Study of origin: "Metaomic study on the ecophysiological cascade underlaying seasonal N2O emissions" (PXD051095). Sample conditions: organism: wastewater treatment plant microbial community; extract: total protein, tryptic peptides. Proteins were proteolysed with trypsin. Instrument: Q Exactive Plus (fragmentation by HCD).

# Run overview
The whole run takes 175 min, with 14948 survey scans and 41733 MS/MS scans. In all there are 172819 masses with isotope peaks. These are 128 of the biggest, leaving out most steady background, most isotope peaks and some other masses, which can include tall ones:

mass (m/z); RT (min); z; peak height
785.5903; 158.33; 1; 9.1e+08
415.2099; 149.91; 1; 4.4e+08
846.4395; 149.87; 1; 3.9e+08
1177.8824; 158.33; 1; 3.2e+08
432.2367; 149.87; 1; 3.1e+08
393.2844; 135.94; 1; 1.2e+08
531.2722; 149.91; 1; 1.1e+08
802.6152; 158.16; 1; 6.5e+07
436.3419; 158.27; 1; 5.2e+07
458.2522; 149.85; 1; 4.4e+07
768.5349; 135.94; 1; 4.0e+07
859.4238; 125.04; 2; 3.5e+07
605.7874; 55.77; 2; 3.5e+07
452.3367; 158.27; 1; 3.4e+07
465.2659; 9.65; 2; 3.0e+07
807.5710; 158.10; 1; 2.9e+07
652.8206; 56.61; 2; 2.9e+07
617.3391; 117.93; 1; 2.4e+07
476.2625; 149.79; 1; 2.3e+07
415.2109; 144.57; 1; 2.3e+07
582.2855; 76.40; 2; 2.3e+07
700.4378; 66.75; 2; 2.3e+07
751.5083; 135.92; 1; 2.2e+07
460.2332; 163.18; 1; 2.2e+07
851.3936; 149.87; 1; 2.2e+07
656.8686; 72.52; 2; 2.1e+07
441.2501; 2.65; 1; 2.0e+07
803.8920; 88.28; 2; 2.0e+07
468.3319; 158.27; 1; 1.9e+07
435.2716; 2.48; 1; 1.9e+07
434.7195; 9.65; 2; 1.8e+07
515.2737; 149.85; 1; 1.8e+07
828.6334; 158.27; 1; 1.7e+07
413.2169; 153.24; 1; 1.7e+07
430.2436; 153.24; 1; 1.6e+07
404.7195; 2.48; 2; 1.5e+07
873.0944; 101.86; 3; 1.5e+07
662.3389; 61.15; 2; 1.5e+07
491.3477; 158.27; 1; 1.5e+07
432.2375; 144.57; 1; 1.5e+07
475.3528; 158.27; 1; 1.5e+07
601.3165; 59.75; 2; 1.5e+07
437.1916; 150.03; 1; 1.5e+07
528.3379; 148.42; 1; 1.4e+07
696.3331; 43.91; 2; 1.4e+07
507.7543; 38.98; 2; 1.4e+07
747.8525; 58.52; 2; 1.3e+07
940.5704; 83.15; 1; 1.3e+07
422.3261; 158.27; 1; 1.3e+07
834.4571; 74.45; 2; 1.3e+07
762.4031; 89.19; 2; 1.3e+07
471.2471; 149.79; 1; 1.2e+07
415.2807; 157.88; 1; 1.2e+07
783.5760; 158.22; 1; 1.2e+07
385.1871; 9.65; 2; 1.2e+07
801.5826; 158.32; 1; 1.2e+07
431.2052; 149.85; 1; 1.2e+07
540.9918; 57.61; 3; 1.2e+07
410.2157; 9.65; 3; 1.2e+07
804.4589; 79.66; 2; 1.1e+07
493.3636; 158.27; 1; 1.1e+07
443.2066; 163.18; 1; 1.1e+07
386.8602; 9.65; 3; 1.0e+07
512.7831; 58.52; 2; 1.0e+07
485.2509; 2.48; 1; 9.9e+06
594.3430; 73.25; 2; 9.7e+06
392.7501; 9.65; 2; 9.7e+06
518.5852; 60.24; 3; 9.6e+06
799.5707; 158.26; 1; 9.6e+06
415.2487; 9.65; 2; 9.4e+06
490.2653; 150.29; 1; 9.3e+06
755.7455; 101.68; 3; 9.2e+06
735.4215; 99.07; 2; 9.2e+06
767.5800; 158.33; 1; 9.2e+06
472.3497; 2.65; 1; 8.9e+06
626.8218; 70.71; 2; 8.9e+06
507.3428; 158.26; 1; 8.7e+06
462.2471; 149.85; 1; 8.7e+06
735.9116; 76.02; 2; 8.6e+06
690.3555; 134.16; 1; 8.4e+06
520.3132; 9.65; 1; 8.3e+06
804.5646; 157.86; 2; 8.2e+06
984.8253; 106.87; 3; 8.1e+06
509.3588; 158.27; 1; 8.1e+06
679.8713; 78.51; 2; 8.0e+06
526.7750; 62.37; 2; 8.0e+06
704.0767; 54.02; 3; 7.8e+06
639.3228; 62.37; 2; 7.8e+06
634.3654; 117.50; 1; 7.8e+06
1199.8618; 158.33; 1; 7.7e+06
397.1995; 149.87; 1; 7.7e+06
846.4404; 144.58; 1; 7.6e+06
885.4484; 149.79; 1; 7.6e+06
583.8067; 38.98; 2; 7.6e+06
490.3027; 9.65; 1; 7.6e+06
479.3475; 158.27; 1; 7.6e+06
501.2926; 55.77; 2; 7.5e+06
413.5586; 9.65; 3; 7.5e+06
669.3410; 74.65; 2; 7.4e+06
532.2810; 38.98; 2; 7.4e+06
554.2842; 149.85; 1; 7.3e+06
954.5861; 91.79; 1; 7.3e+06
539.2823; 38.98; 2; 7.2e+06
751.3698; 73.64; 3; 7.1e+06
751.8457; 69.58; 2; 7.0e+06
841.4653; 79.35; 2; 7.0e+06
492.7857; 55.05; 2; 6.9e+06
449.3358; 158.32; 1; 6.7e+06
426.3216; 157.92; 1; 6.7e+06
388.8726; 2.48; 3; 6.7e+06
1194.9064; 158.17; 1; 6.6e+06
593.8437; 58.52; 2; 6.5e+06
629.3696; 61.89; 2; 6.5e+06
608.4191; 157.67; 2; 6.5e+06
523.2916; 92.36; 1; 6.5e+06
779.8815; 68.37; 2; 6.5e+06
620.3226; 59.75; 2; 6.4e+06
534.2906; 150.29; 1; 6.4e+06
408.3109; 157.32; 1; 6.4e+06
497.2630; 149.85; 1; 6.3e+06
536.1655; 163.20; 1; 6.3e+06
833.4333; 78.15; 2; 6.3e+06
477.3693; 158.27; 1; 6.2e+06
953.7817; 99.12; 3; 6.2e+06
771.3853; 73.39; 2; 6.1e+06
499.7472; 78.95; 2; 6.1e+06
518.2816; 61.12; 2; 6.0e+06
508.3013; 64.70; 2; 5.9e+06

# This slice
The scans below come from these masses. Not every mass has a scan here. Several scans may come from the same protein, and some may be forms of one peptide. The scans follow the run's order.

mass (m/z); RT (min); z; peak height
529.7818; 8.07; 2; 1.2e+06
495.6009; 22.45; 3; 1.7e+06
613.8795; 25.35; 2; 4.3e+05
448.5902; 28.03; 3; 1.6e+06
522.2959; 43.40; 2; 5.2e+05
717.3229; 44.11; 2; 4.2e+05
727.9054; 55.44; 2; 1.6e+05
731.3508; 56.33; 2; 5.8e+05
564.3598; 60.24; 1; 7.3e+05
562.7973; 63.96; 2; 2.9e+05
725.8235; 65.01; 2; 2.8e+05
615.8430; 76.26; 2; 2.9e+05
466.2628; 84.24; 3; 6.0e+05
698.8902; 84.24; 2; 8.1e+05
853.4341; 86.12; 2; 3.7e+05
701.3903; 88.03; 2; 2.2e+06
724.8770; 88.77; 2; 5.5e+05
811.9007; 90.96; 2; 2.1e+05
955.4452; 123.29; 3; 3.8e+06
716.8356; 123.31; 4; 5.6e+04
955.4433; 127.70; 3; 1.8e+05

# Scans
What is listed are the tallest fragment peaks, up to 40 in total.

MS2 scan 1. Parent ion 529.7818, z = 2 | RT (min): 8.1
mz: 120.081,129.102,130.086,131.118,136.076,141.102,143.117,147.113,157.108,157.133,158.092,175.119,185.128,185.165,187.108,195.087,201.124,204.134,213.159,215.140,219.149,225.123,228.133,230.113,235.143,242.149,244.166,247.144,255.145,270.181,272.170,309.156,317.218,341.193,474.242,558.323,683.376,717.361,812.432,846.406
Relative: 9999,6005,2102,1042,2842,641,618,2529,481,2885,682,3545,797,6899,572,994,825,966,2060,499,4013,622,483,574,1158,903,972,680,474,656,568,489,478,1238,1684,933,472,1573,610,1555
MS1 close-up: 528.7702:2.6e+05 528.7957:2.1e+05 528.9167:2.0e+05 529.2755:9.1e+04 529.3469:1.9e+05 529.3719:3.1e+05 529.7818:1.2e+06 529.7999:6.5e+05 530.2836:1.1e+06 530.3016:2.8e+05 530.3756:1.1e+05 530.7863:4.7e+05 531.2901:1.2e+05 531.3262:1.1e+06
Peak identities: no assignments
ID: no confident match

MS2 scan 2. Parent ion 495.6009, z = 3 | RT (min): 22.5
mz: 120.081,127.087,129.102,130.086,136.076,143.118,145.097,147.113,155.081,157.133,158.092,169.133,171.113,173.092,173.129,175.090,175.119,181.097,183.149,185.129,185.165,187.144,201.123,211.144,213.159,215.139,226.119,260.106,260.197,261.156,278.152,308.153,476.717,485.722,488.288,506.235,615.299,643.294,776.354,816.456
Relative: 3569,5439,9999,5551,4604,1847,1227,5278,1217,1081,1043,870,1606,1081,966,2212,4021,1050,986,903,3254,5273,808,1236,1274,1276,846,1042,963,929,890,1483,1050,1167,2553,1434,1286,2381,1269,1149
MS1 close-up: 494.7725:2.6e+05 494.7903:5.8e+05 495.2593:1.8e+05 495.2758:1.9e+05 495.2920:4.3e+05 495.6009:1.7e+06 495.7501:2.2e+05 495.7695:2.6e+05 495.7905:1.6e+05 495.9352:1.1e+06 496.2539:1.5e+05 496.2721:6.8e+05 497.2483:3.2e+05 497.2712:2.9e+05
Peak identities: y1 at 147.113; y2 at 260.197; b4 at 506.235; b5 at 643.294; b8++ at 485.722; y1-H2O at 129.102; y1-NH3 at 130.086; b8-H2O++ at 476.717; a5 at 615.299; imm(Y) at 136.076
ID: YRGEHPTEIAALK
Match confidence: highly likely
Protein: Carboxysome Shell Carbonic Anhydrase (SAMN05421863_101536, A0A1I4NJY2, Nitrosomonas communis)

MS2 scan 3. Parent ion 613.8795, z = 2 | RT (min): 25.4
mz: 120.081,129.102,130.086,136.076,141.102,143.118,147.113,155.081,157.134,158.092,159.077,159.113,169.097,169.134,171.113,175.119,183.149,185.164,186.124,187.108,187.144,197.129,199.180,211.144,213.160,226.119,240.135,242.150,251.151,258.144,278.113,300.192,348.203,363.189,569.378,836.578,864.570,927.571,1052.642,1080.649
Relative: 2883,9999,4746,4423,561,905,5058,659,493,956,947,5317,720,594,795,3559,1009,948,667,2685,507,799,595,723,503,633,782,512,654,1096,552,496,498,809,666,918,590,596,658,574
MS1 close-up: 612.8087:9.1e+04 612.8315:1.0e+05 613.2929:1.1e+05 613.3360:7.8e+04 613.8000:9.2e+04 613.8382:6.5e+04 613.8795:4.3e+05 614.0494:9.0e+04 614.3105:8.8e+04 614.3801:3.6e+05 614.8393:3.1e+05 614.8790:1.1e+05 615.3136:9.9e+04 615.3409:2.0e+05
Peak identities: y1 at 147.113; y3 at 363.189; y8 at 927.571; b2 at 187.108; b3 at 300.192; b5 at 569.378; b8 at 864.570; b10 at 1080.649; y1-H2O at 129.102; y1-NH3 at 130.086; y2-H2O at 258.144; b2-H2O at 169.097; a2 at 159.113; a8 at 836.578; a10 at 1052.642
ID: SVIIRPVVSEK
Match confidence: almost certain
Protein: Large ribosomal subunit protein uL23 (rplW, R4Z1M2, Candidatus Neomicrothrix)

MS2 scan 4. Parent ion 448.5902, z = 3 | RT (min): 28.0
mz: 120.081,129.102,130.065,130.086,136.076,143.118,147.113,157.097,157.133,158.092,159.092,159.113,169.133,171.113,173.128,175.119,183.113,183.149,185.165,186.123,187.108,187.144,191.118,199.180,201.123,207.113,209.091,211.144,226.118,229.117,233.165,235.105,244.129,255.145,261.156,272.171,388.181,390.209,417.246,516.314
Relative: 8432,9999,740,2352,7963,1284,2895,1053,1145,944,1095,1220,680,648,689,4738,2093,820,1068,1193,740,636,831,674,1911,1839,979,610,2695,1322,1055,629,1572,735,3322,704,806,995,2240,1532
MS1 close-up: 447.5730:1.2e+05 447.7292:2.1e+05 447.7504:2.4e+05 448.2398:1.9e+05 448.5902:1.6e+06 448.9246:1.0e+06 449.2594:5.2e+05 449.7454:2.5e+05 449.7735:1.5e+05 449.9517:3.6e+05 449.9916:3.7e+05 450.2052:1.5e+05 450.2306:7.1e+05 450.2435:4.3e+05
Peak identities: y1 at 147.113; y2 at 261.156; y4 at 417.246; y5 at 516.314; b2 at 229.117; y1-H2O at 129.102; y1-NH3 at 130.086; y2-NH3 at 244.129; a2 at 201.123; int(DSGK) at 388.181
ID: IDSGKDVIVGVNK
Match confidence: highly likely
Protein: Methylmalonyl-CoA mutase (ACCUM_4111, A0A5S4EMK9, Candidatus Accumulibacter)

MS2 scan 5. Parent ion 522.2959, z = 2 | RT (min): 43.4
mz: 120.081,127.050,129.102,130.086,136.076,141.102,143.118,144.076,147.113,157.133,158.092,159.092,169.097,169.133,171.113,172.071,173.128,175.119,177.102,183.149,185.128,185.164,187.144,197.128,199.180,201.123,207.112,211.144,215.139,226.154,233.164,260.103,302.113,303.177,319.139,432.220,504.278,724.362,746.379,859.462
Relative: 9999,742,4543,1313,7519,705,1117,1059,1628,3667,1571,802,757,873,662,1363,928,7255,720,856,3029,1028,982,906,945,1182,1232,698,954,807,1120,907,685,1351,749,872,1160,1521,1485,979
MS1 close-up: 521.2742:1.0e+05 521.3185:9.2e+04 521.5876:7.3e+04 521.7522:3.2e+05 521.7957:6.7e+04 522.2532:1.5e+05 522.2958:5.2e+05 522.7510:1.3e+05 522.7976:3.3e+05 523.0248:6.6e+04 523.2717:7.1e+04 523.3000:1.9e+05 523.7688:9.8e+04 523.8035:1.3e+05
Peak identities: y1 at 175.119; y3 at 303.177; y4 at 432.220; y7 at 746.379; y8 at 859.462; b2 at 185.128; y1-NH3 at 158.092; a2 at 157.133
ID: IALSNLEAGR
Match confidence: almost certain
Protein: Acyl-CoA dehydrogenase (E4Q23_08500, A0ABX1TWB7, Candidatus Accumulibacter)

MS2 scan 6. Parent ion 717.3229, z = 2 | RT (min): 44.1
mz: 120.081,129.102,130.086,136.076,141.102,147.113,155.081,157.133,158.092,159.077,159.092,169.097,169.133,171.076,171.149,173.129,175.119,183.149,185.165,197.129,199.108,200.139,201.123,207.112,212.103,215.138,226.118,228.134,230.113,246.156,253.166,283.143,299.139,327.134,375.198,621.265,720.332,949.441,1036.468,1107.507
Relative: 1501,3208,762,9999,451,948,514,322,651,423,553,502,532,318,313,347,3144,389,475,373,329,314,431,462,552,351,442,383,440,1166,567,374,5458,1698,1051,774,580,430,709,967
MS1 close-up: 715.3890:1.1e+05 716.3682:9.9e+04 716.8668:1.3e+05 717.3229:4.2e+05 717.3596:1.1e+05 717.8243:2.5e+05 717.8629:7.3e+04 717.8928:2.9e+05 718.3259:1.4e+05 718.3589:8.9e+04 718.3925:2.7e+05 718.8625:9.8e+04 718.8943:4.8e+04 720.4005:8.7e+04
Peak identities: y1 at 175.119; y2 at 246.156; y3 at 375.198; y5 at 621.265; y6 at 720.332; y8 at 949.441; y9 at 1036.468; y10 at 1107.507; b2 at 327.134; y1-NH3 at 158.092; a2 at 299.139; int(AS) at 159.077; int(QV-CO) at 200.139; int(TQ-H2O) at 212.103; int(QV) at 228.134; int(TQ) at 230.113; imm(Y) at 136.076
ID: YYASTQVMDEAR
Match confidence: almost certain
Protein: Ferritin-like domain-containing protein (IPN02_18885, A0A936NH85, Candidatus Neomicrothrix)

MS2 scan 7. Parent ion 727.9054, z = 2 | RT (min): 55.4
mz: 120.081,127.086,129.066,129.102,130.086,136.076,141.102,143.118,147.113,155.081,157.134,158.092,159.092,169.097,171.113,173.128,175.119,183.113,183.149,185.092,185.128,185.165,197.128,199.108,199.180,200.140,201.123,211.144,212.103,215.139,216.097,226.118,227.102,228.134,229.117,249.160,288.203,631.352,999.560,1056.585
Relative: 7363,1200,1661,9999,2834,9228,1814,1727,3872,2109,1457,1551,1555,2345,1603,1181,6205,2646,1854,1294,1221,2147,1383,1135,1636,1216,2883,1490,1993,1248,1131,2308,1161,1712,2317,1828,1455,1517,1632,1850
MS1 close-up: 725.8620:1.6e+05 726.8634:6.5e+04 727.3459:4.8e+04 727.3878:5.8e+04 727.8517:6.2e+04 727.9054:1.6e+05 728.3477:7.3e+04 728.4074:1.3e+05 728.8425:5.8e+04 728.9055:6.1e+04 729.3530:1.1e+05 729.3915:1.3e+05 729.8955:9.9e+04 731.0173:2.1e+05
Peak identities: y1 at 175.119; y2 at 288.203; y6 at 631.352; y10 at 999.560; y11 at 1056.585; b2 at 229.117; y1-NH3 at 158.092; a2 at 201.123; int(AGP) at 226.118; int(VAG) at 228.134
ID: LDVAGPATVTAGNIR
Match confidence: highly likely
Protein: DNA-directed RNA polymerase subunit alpha (rpoA, R4Z262, Candidatus Neomicrothrix)

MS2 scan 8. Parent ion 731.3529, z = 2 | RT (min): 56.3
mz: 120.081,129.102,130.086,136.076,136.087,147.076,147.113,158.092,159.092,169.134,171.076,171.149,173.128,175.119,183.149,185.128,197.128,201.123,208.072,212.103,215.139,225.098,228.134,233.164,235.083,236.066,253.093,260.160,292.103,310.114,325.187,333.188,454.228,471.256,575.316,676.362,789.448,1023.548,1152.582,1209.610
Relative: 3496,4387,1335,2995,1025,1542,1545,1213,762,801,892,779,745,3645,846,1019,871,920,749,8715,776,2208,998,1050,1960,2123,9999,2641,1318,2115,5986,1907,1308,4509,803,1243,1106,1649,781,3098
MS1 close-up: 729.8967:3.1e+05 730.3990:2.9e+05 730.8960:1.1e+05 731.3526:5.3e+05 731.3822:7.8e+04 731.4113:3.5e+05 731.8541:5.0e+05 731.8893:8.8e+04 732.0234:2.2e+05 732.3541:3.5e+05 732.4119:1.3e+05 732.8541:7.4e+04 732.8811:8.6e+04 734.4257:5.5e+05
Peak identities: y1 at 175.119; y3 at 333.188; y5 at 575.316; y6 at 676.362; y7 at 789.448; y9 at 1023.548; y10 at 1152.582; y11 at 1209.610; b2 at 253.093; b3 at 310.114; y1-NH3 at 158.092; b2-H2O at 235.083; b3-H2O at 292.103; a2 at 225.098; int(LT-H2O) at 197.128; int(LT) at 215.139; imm(F) at 120.081
ID: DHGESFLTLETGR
Match confidence: almost certain
Protein: Glutamate/aspartate periplasmic-binding protein (gltI_2, A0A080LTJ0, Candidatus Accumulibacter)

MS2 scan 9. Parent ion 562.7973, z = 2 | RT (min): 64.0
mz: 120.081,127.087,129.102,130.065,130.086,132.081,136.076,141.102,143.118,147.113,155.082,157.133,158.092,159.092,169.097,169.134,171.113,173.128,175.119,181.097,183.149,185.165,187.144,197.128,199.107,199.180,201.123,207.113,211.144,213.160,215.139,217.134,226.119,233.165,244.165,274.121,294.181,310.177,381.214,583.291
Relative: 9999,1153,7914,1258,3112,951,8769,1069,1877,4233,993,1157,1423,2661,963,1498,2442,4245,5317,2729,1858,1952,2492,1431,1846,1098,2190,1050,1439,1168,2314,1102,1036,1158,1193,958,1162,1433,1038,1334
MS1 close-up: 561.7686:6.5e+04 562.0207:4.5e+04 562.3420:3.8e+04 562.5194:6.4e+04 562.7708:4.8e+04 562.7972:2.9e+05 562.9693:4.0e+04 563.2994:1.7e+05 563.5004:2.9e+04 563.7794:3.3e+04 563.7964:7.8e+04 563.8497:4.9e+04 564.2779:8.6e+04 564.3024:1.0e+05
Peak identities: y1 at 147.113; y2 at 310.177; y3 at 381.214; y5 at 583.291; y1-H2O at 129.102; y1-NH3 at 130.086; int(AMA) at 274.121; imm(Y) at 136.076
ID: MPTIVAMAYK
Match confidence: highly likely
Protein: Citrate synthase (ACCUM_3958, A0A5S4EN74, Candidatus Accumulibacter)

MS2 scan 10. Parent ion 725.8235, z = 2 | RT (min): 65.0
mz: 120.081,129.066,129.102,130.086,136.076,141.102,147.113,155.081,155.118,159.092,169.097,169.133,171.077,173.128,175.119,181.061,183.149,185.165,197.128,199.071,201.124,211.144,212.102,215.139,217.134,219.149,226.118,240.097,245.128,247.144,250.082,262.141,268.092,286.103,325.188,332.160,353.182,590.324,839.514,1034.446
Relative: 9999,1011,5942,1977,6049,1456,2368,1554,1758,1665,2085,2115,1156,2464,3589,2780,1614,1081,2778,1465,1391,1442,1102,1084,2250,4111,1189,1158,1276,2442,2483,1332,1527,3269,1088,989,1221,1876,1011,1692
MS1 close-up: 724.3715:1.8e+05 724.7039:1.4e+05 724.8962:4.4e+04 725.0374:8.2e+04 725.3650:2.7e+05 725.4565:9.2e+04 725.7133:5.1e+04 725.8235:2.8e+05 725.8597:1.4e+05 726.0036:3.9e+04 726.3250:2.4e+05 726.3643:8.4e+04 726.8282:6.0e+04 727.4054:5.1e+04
Peak identities: y1 at 147.113; y2 at 262.141; y8 at 1034.446; y1-H2O at 129.102; y1-NH3 at 130.086; b2-H2O at 199.071; b3-H2O at 286.103; int(PFS) at 332.160; imm(F) at 120.081; imm(Y) at 136.076
ID: ESSIPFSYYDDK
Match confidence: highly likely
Protein: Glutamate/aspartate periplasmic-binding protein (gltI_2, A0A080LTJ0, Candidatus Accumulibacter)

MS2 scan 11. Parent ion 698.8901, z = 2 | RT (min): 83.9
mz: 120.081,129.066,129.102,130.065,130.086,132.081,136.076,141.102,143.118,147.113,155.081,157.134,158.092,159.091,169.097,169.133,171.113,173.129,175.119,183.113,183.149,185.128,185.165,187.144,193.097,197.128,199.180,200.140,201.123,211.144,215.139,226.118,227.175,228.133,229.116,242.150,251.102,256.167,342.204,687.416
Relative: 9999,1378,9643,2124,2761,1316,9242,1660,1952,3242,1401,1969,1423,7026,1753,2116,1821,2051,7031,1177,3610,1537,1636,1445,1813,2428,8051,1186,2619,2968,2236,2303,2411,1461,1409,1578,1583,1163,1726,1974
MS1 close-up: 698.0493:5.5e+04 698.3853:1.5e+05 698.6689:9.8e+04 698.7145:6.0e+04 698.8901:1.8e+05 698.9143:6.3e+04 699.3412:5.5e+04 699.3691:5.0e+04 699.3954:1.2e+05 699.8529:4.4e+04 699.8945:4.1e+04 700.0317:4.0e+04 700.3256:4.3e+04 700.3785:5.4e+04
Peak identities: y1 at 147.113; b2 at 227.175; b3 at 342.204; y1-H2O at 129.102; y1-NH3 at 130.086; a2 at 199.180; imm(F) at 120.081; imm(Y) at 136.076
ID: LIDYIIDEFKK
Match confidence: highly likely
Protein: Chaperone protein DnaK (dnaK, A0A6A7RNU0, Candidatus Accumulibacter)

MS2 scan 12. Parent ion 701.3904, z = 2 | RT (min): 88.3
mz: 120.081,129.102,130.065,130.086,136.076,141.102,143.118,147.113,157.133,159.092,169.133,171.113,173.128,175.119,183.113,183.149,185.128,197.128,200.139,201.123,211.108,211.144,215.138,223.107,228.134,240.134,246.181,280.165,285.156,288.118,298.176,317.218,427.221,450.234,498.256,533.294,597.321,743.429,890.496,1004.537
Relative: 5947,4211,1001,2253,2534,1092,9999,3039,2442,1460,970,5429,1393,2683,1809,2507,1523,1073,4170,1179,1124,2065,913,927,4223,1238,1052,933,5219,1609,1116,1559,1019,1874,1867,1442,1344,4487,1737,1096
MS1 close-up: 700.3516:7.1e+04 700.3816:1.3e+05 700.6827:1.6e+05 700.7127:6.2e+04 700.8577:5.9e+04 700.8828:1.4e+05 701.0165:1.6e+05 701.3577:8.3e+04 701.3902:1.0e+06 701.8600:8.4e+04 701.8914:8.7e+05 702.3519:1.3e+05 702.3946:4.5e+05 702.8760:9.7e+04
Peak identities: y1 at 147.113; y2 at 246.181; y3 at 317.218; y5 at 533.294; y7 at 743.429; y8 at 890.496; y9 at 1004.537; b2 at 171.113; b3 at 285.156; y1-H2O at 129.102; y1-NH3 at 130.086; a2 at 143.118; int(LS-CO) at 173.128; int(LS-H2O) at 183.113; int(PL-CO) at 183.149; int(LN-CO) at 200.139; int(LS) at 201.123; int(PL) at 211.144; int(LN) at 228.134; int(PLS-H2O) at 280.165; int(SEA) at 288.118; int(PLS) at 298.176; int(PLSE) at 427.221; int(PLSEA) at 498.256; int(PLSEAV) at 597.321; imm(F) at 120.081
ID: GLNLNFPLSEAVK
Match confidence: almost certain
Protein: Glutamate/aspartate periplasmic-binding protein (gltI_2, A0A080LTJ0, Candidatus Accumulibacter)

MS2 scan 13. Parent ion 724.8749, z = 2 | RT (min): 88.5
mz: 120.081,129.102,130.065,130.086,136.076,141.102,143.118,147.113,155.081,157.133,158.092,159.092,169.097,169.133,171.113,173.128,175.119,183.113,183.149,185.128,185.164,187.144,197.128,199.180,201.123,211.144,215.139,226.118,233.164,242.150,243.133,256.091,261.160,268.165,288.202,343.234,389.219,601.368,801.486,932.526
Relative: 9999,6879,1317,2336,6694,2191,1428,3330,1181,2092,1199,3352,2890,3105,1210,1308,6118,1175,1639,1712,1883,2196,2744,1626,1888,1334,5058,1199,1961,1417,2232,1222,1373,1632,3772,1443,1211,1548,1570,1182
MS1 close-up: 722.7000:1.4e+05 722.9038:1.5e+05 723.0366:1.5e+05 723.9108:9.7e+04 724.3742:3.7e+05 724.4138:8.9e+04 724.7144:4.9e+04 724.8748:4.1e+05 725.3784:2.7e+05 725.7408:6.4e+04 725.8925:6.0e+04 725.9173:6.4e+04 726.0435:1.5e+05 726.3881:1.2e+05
Peak identities: y1 at 175.119; y2 at 288.202; y5 at 601.368; y7 at 801.486; y8 at 932.526; b2 at 243.133; y1-NH3 at 158.092; a2 at 215.139
ID: IEDSAMTVLAEIR picked at isotope +1
Match confidence: almost certain
Protein: Methylmalonyl-CoA mutase (ACCUM_4111, A0A5S4EMK9, Candidatus Accumulibacter)

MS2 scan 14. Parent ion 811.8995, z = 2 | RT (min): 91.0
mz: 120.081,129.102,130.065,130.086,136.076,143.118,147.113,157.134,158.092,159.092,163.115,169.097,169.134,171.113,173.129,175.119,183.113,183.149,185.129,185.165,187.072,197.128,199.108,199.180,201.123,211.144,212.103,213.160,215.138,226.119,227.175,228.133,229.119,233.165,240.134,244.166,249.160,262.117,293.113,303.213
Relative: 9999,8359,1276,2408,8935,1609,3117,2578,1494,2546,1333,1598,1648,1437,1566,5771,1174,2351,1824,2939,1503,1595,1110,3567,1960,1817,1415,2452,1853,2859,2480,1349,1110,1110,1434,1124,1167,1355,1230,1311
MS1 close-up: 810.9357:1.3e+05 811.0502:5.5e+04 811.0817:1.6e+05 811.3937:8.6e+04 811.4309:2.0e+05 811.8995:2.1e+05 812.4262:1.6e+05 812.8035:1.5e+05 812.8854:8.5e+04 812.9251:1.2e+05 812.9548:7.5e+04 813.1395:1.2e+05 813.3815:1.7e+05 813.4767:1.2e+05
Peak identities: y1 at 175.119; y1-NH3 at 158.092; b3-H2O at 240.134; imm(Y) at 136.076
ID: ASVGEVSDALEAVYGR
Match confidence: about even
Protein: a variant or close relative of Methylmalonyl-CoA mutase (ACCUM_4111, A0A5S4EMK9, Candidatus Accumulibacter), if the peptide is right

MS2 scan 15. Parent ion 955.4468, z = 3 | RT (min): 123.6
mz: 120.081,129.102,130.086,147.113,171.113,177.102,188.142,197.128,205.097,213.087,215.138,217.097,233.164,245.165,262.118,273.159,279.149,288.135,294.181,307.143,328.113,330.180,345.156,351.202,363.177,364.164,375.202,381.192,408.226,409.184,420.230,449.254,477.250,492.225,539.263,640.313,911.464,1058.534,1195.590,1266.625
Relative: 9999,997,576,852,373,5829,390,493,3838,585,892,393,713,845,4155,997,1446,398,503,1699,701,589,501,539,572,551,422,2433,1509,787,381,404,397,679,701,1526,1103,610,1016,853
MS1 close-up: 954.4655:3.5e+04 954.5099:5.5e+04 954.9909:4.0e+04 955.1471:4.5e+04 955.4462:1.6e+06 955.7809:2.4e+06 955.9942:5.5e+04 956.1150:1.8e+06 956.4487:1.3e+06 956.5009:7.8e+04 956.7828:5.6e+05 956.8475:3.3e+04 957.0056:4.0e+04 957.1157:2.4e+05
Peak identities: y1 at 147.113; y2 at 294.181; y3 at 351.202; y4 at 408.226; y5 at 539.263; y6 at 640.313; y9 at 911.464; y10 at 1058.534; y11 at 1195.590; y12 at 1266.625; b2 at 205.097; b3 at 262.118; b4 at 409.184; y1-H2O at 129.102; y1-NH3 at 130.086; a2 at 177.102; a4 at 381.192; int(IT-H2O) at 197.128; int(PD) at 213.087; int(IT) at 215.138; int(PDD) at 328.113; imm(F) at 120.081
ID: GFGFITPDDGSEDLFAHFSAITMGGFK
Match confidence: almost certain
Protein: Cold shock-like protein CspA (CRU78_01860, A0A6A7RR16, Candidatus Accumulibacter)

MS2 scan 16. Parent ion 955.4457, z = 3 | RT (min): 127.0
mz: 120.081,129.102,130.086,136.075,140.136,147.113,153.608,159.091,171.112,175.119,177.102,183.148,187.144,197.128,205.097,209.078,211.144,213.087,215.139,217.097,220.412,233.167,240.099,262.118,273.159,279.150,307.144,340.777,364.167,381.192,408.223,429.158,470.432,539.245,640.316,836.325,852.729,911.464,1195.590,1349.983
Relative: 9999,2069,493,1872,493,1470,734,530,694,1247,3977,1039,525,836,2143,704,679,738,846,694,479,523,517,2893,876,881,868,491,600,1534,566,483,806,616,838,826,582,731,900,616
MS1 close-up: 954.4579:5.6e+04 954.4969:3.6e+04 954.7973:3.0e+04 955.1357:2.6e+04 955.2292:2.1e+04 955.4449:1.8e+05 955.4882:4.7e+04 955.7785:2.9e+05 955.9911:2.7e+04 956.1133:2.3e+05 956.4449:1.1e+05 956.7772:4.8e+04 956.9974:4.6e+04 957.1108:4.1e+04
Same precursor as scan 15, but 3 min later. Shared peaks include that scan's b2, b3, y1, y4, y6, y9 and y11.
Peak identities: y1 at 147.113; y4 at 408.223; y6 at 640.316; y9 at 911.464; y11 at 1195.590; b2 at 205.097; b3 at 262.118; y1-H2O at 129.102; y1-NH3 at 130.086; a2 at 177.102; int(IT-CO) at 187.144; int(IT-H2O) at 197.128; int(PD) at 213.087; int(IT) at 215.139; int(TPDD) at 429.158; imm(F) at 120.081
ID: GFGFITPDDGSEDLFAHFSAITMGGFK
Match confidence: highly likely
Protein: Cold shock-like protein CspA (CRU78_01860, A0A6A7RR16, Candidatus Accumulibacter)

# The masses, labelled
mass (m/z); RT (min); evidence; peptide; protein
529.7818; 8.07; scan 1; unlabelled; -
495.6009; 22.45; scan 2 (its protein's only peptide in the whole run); YRGEHPTEIAALK; Carboxysome Shell Carbonic Anhydrase (A0A1I4NJY2) (rests on one peptide)
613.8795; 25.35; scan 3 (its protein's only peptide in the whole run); SVIIRPVVSEK; rplW (rests on one peptide)
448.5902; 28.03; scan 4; IDSGKDVIVGVNK; Methylmalonyl-CoA mutase (A0A5S4EMK9)
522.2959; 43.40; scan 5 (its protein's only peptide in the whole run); IALSNLEAGR; Acyl-CoA dehydrogenase (A0ABX1TWB7) (rests on one peptide)
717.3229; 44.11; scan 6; YYASTQVMDEAR; Ferritin-like domain-containing protein (A0A936NH85)
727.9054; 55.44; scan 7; LDVAGPATVTAGNIR; rpoA
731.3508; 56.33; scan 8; DHGESFLTLETGR; Glutamate/aspartate periplasmic-binding protein (A0A080LTJ0)
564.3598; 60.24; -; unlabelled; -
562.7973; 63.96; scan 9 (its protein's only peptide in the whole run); MPTIVAMAYK; Citrate synthase (A0A5S4EN74) (rests on one peptide)
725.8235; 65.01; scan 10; ESSIPFSYYDDK; Glutamate/aspartate periplasmic-binding protein (A0A080LTJ0)
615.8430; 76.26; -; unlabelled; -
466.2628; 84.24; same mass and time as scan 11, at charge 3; LIDYIIDEFKK; dnaK
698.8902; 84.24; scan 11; LIDYIIDEFKK; dnaK
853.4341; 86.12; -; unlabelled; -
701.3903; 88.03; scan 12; GLNLNFPLSEAVK; Glutamate/aspartate periplasmic-binding protein (A0A080LTJ0)
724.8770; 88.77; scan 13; IEDSAMTVLAEIR picked at isotope +1; Methylmalonyl-CoA mutase (A0A5S4EMK9)
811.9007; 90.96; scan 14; ASVGEVSDALEAVYGR (uncertain); a variant or close relative of Methylmalonyl-CoA mutase (A0A5S4EMK9), if the peptide is right
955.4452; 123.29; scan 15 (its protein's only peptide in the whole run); GFGFITPDDGSEDLFAHFSAITMGGFK; Cold shock-like protein CspA (A0A6A7RR16) (rests on one peptide)
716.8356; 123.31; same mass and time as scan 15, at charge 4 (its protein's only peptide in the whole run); GFGFITPDDGSEDLFAHFSAITMGGFK; Cold shock-like protein CspA (A0A6A7RR16) (rests on one peptide)
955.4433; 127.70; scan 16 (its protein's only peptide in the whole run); GFGFITPDDGSEDLFAHFSAITMGGFK; Cold shock-like protein CspA (A0A6A7RR16) (rests on one peptide)

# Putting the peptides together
- Scans 4 and 13: 2 peptides of Methylmalonyl-CoA mutase (ACCUM_4111, A0A5S4EMK9, Candidatus Accumulibacter). These scans cover residues 455-467 and 704-716 of its 724 residues. Scan 14 may belong here too.
- Scans 8, 10 and 12: 3 peptides of Glutamate/aspartate periplasmic-binding protein (gltI_2, A0A080LTJ0, Candidatus Accumulibacter). These scans cover residues 47-58, 185-197 and 277-289 of its 301 residues.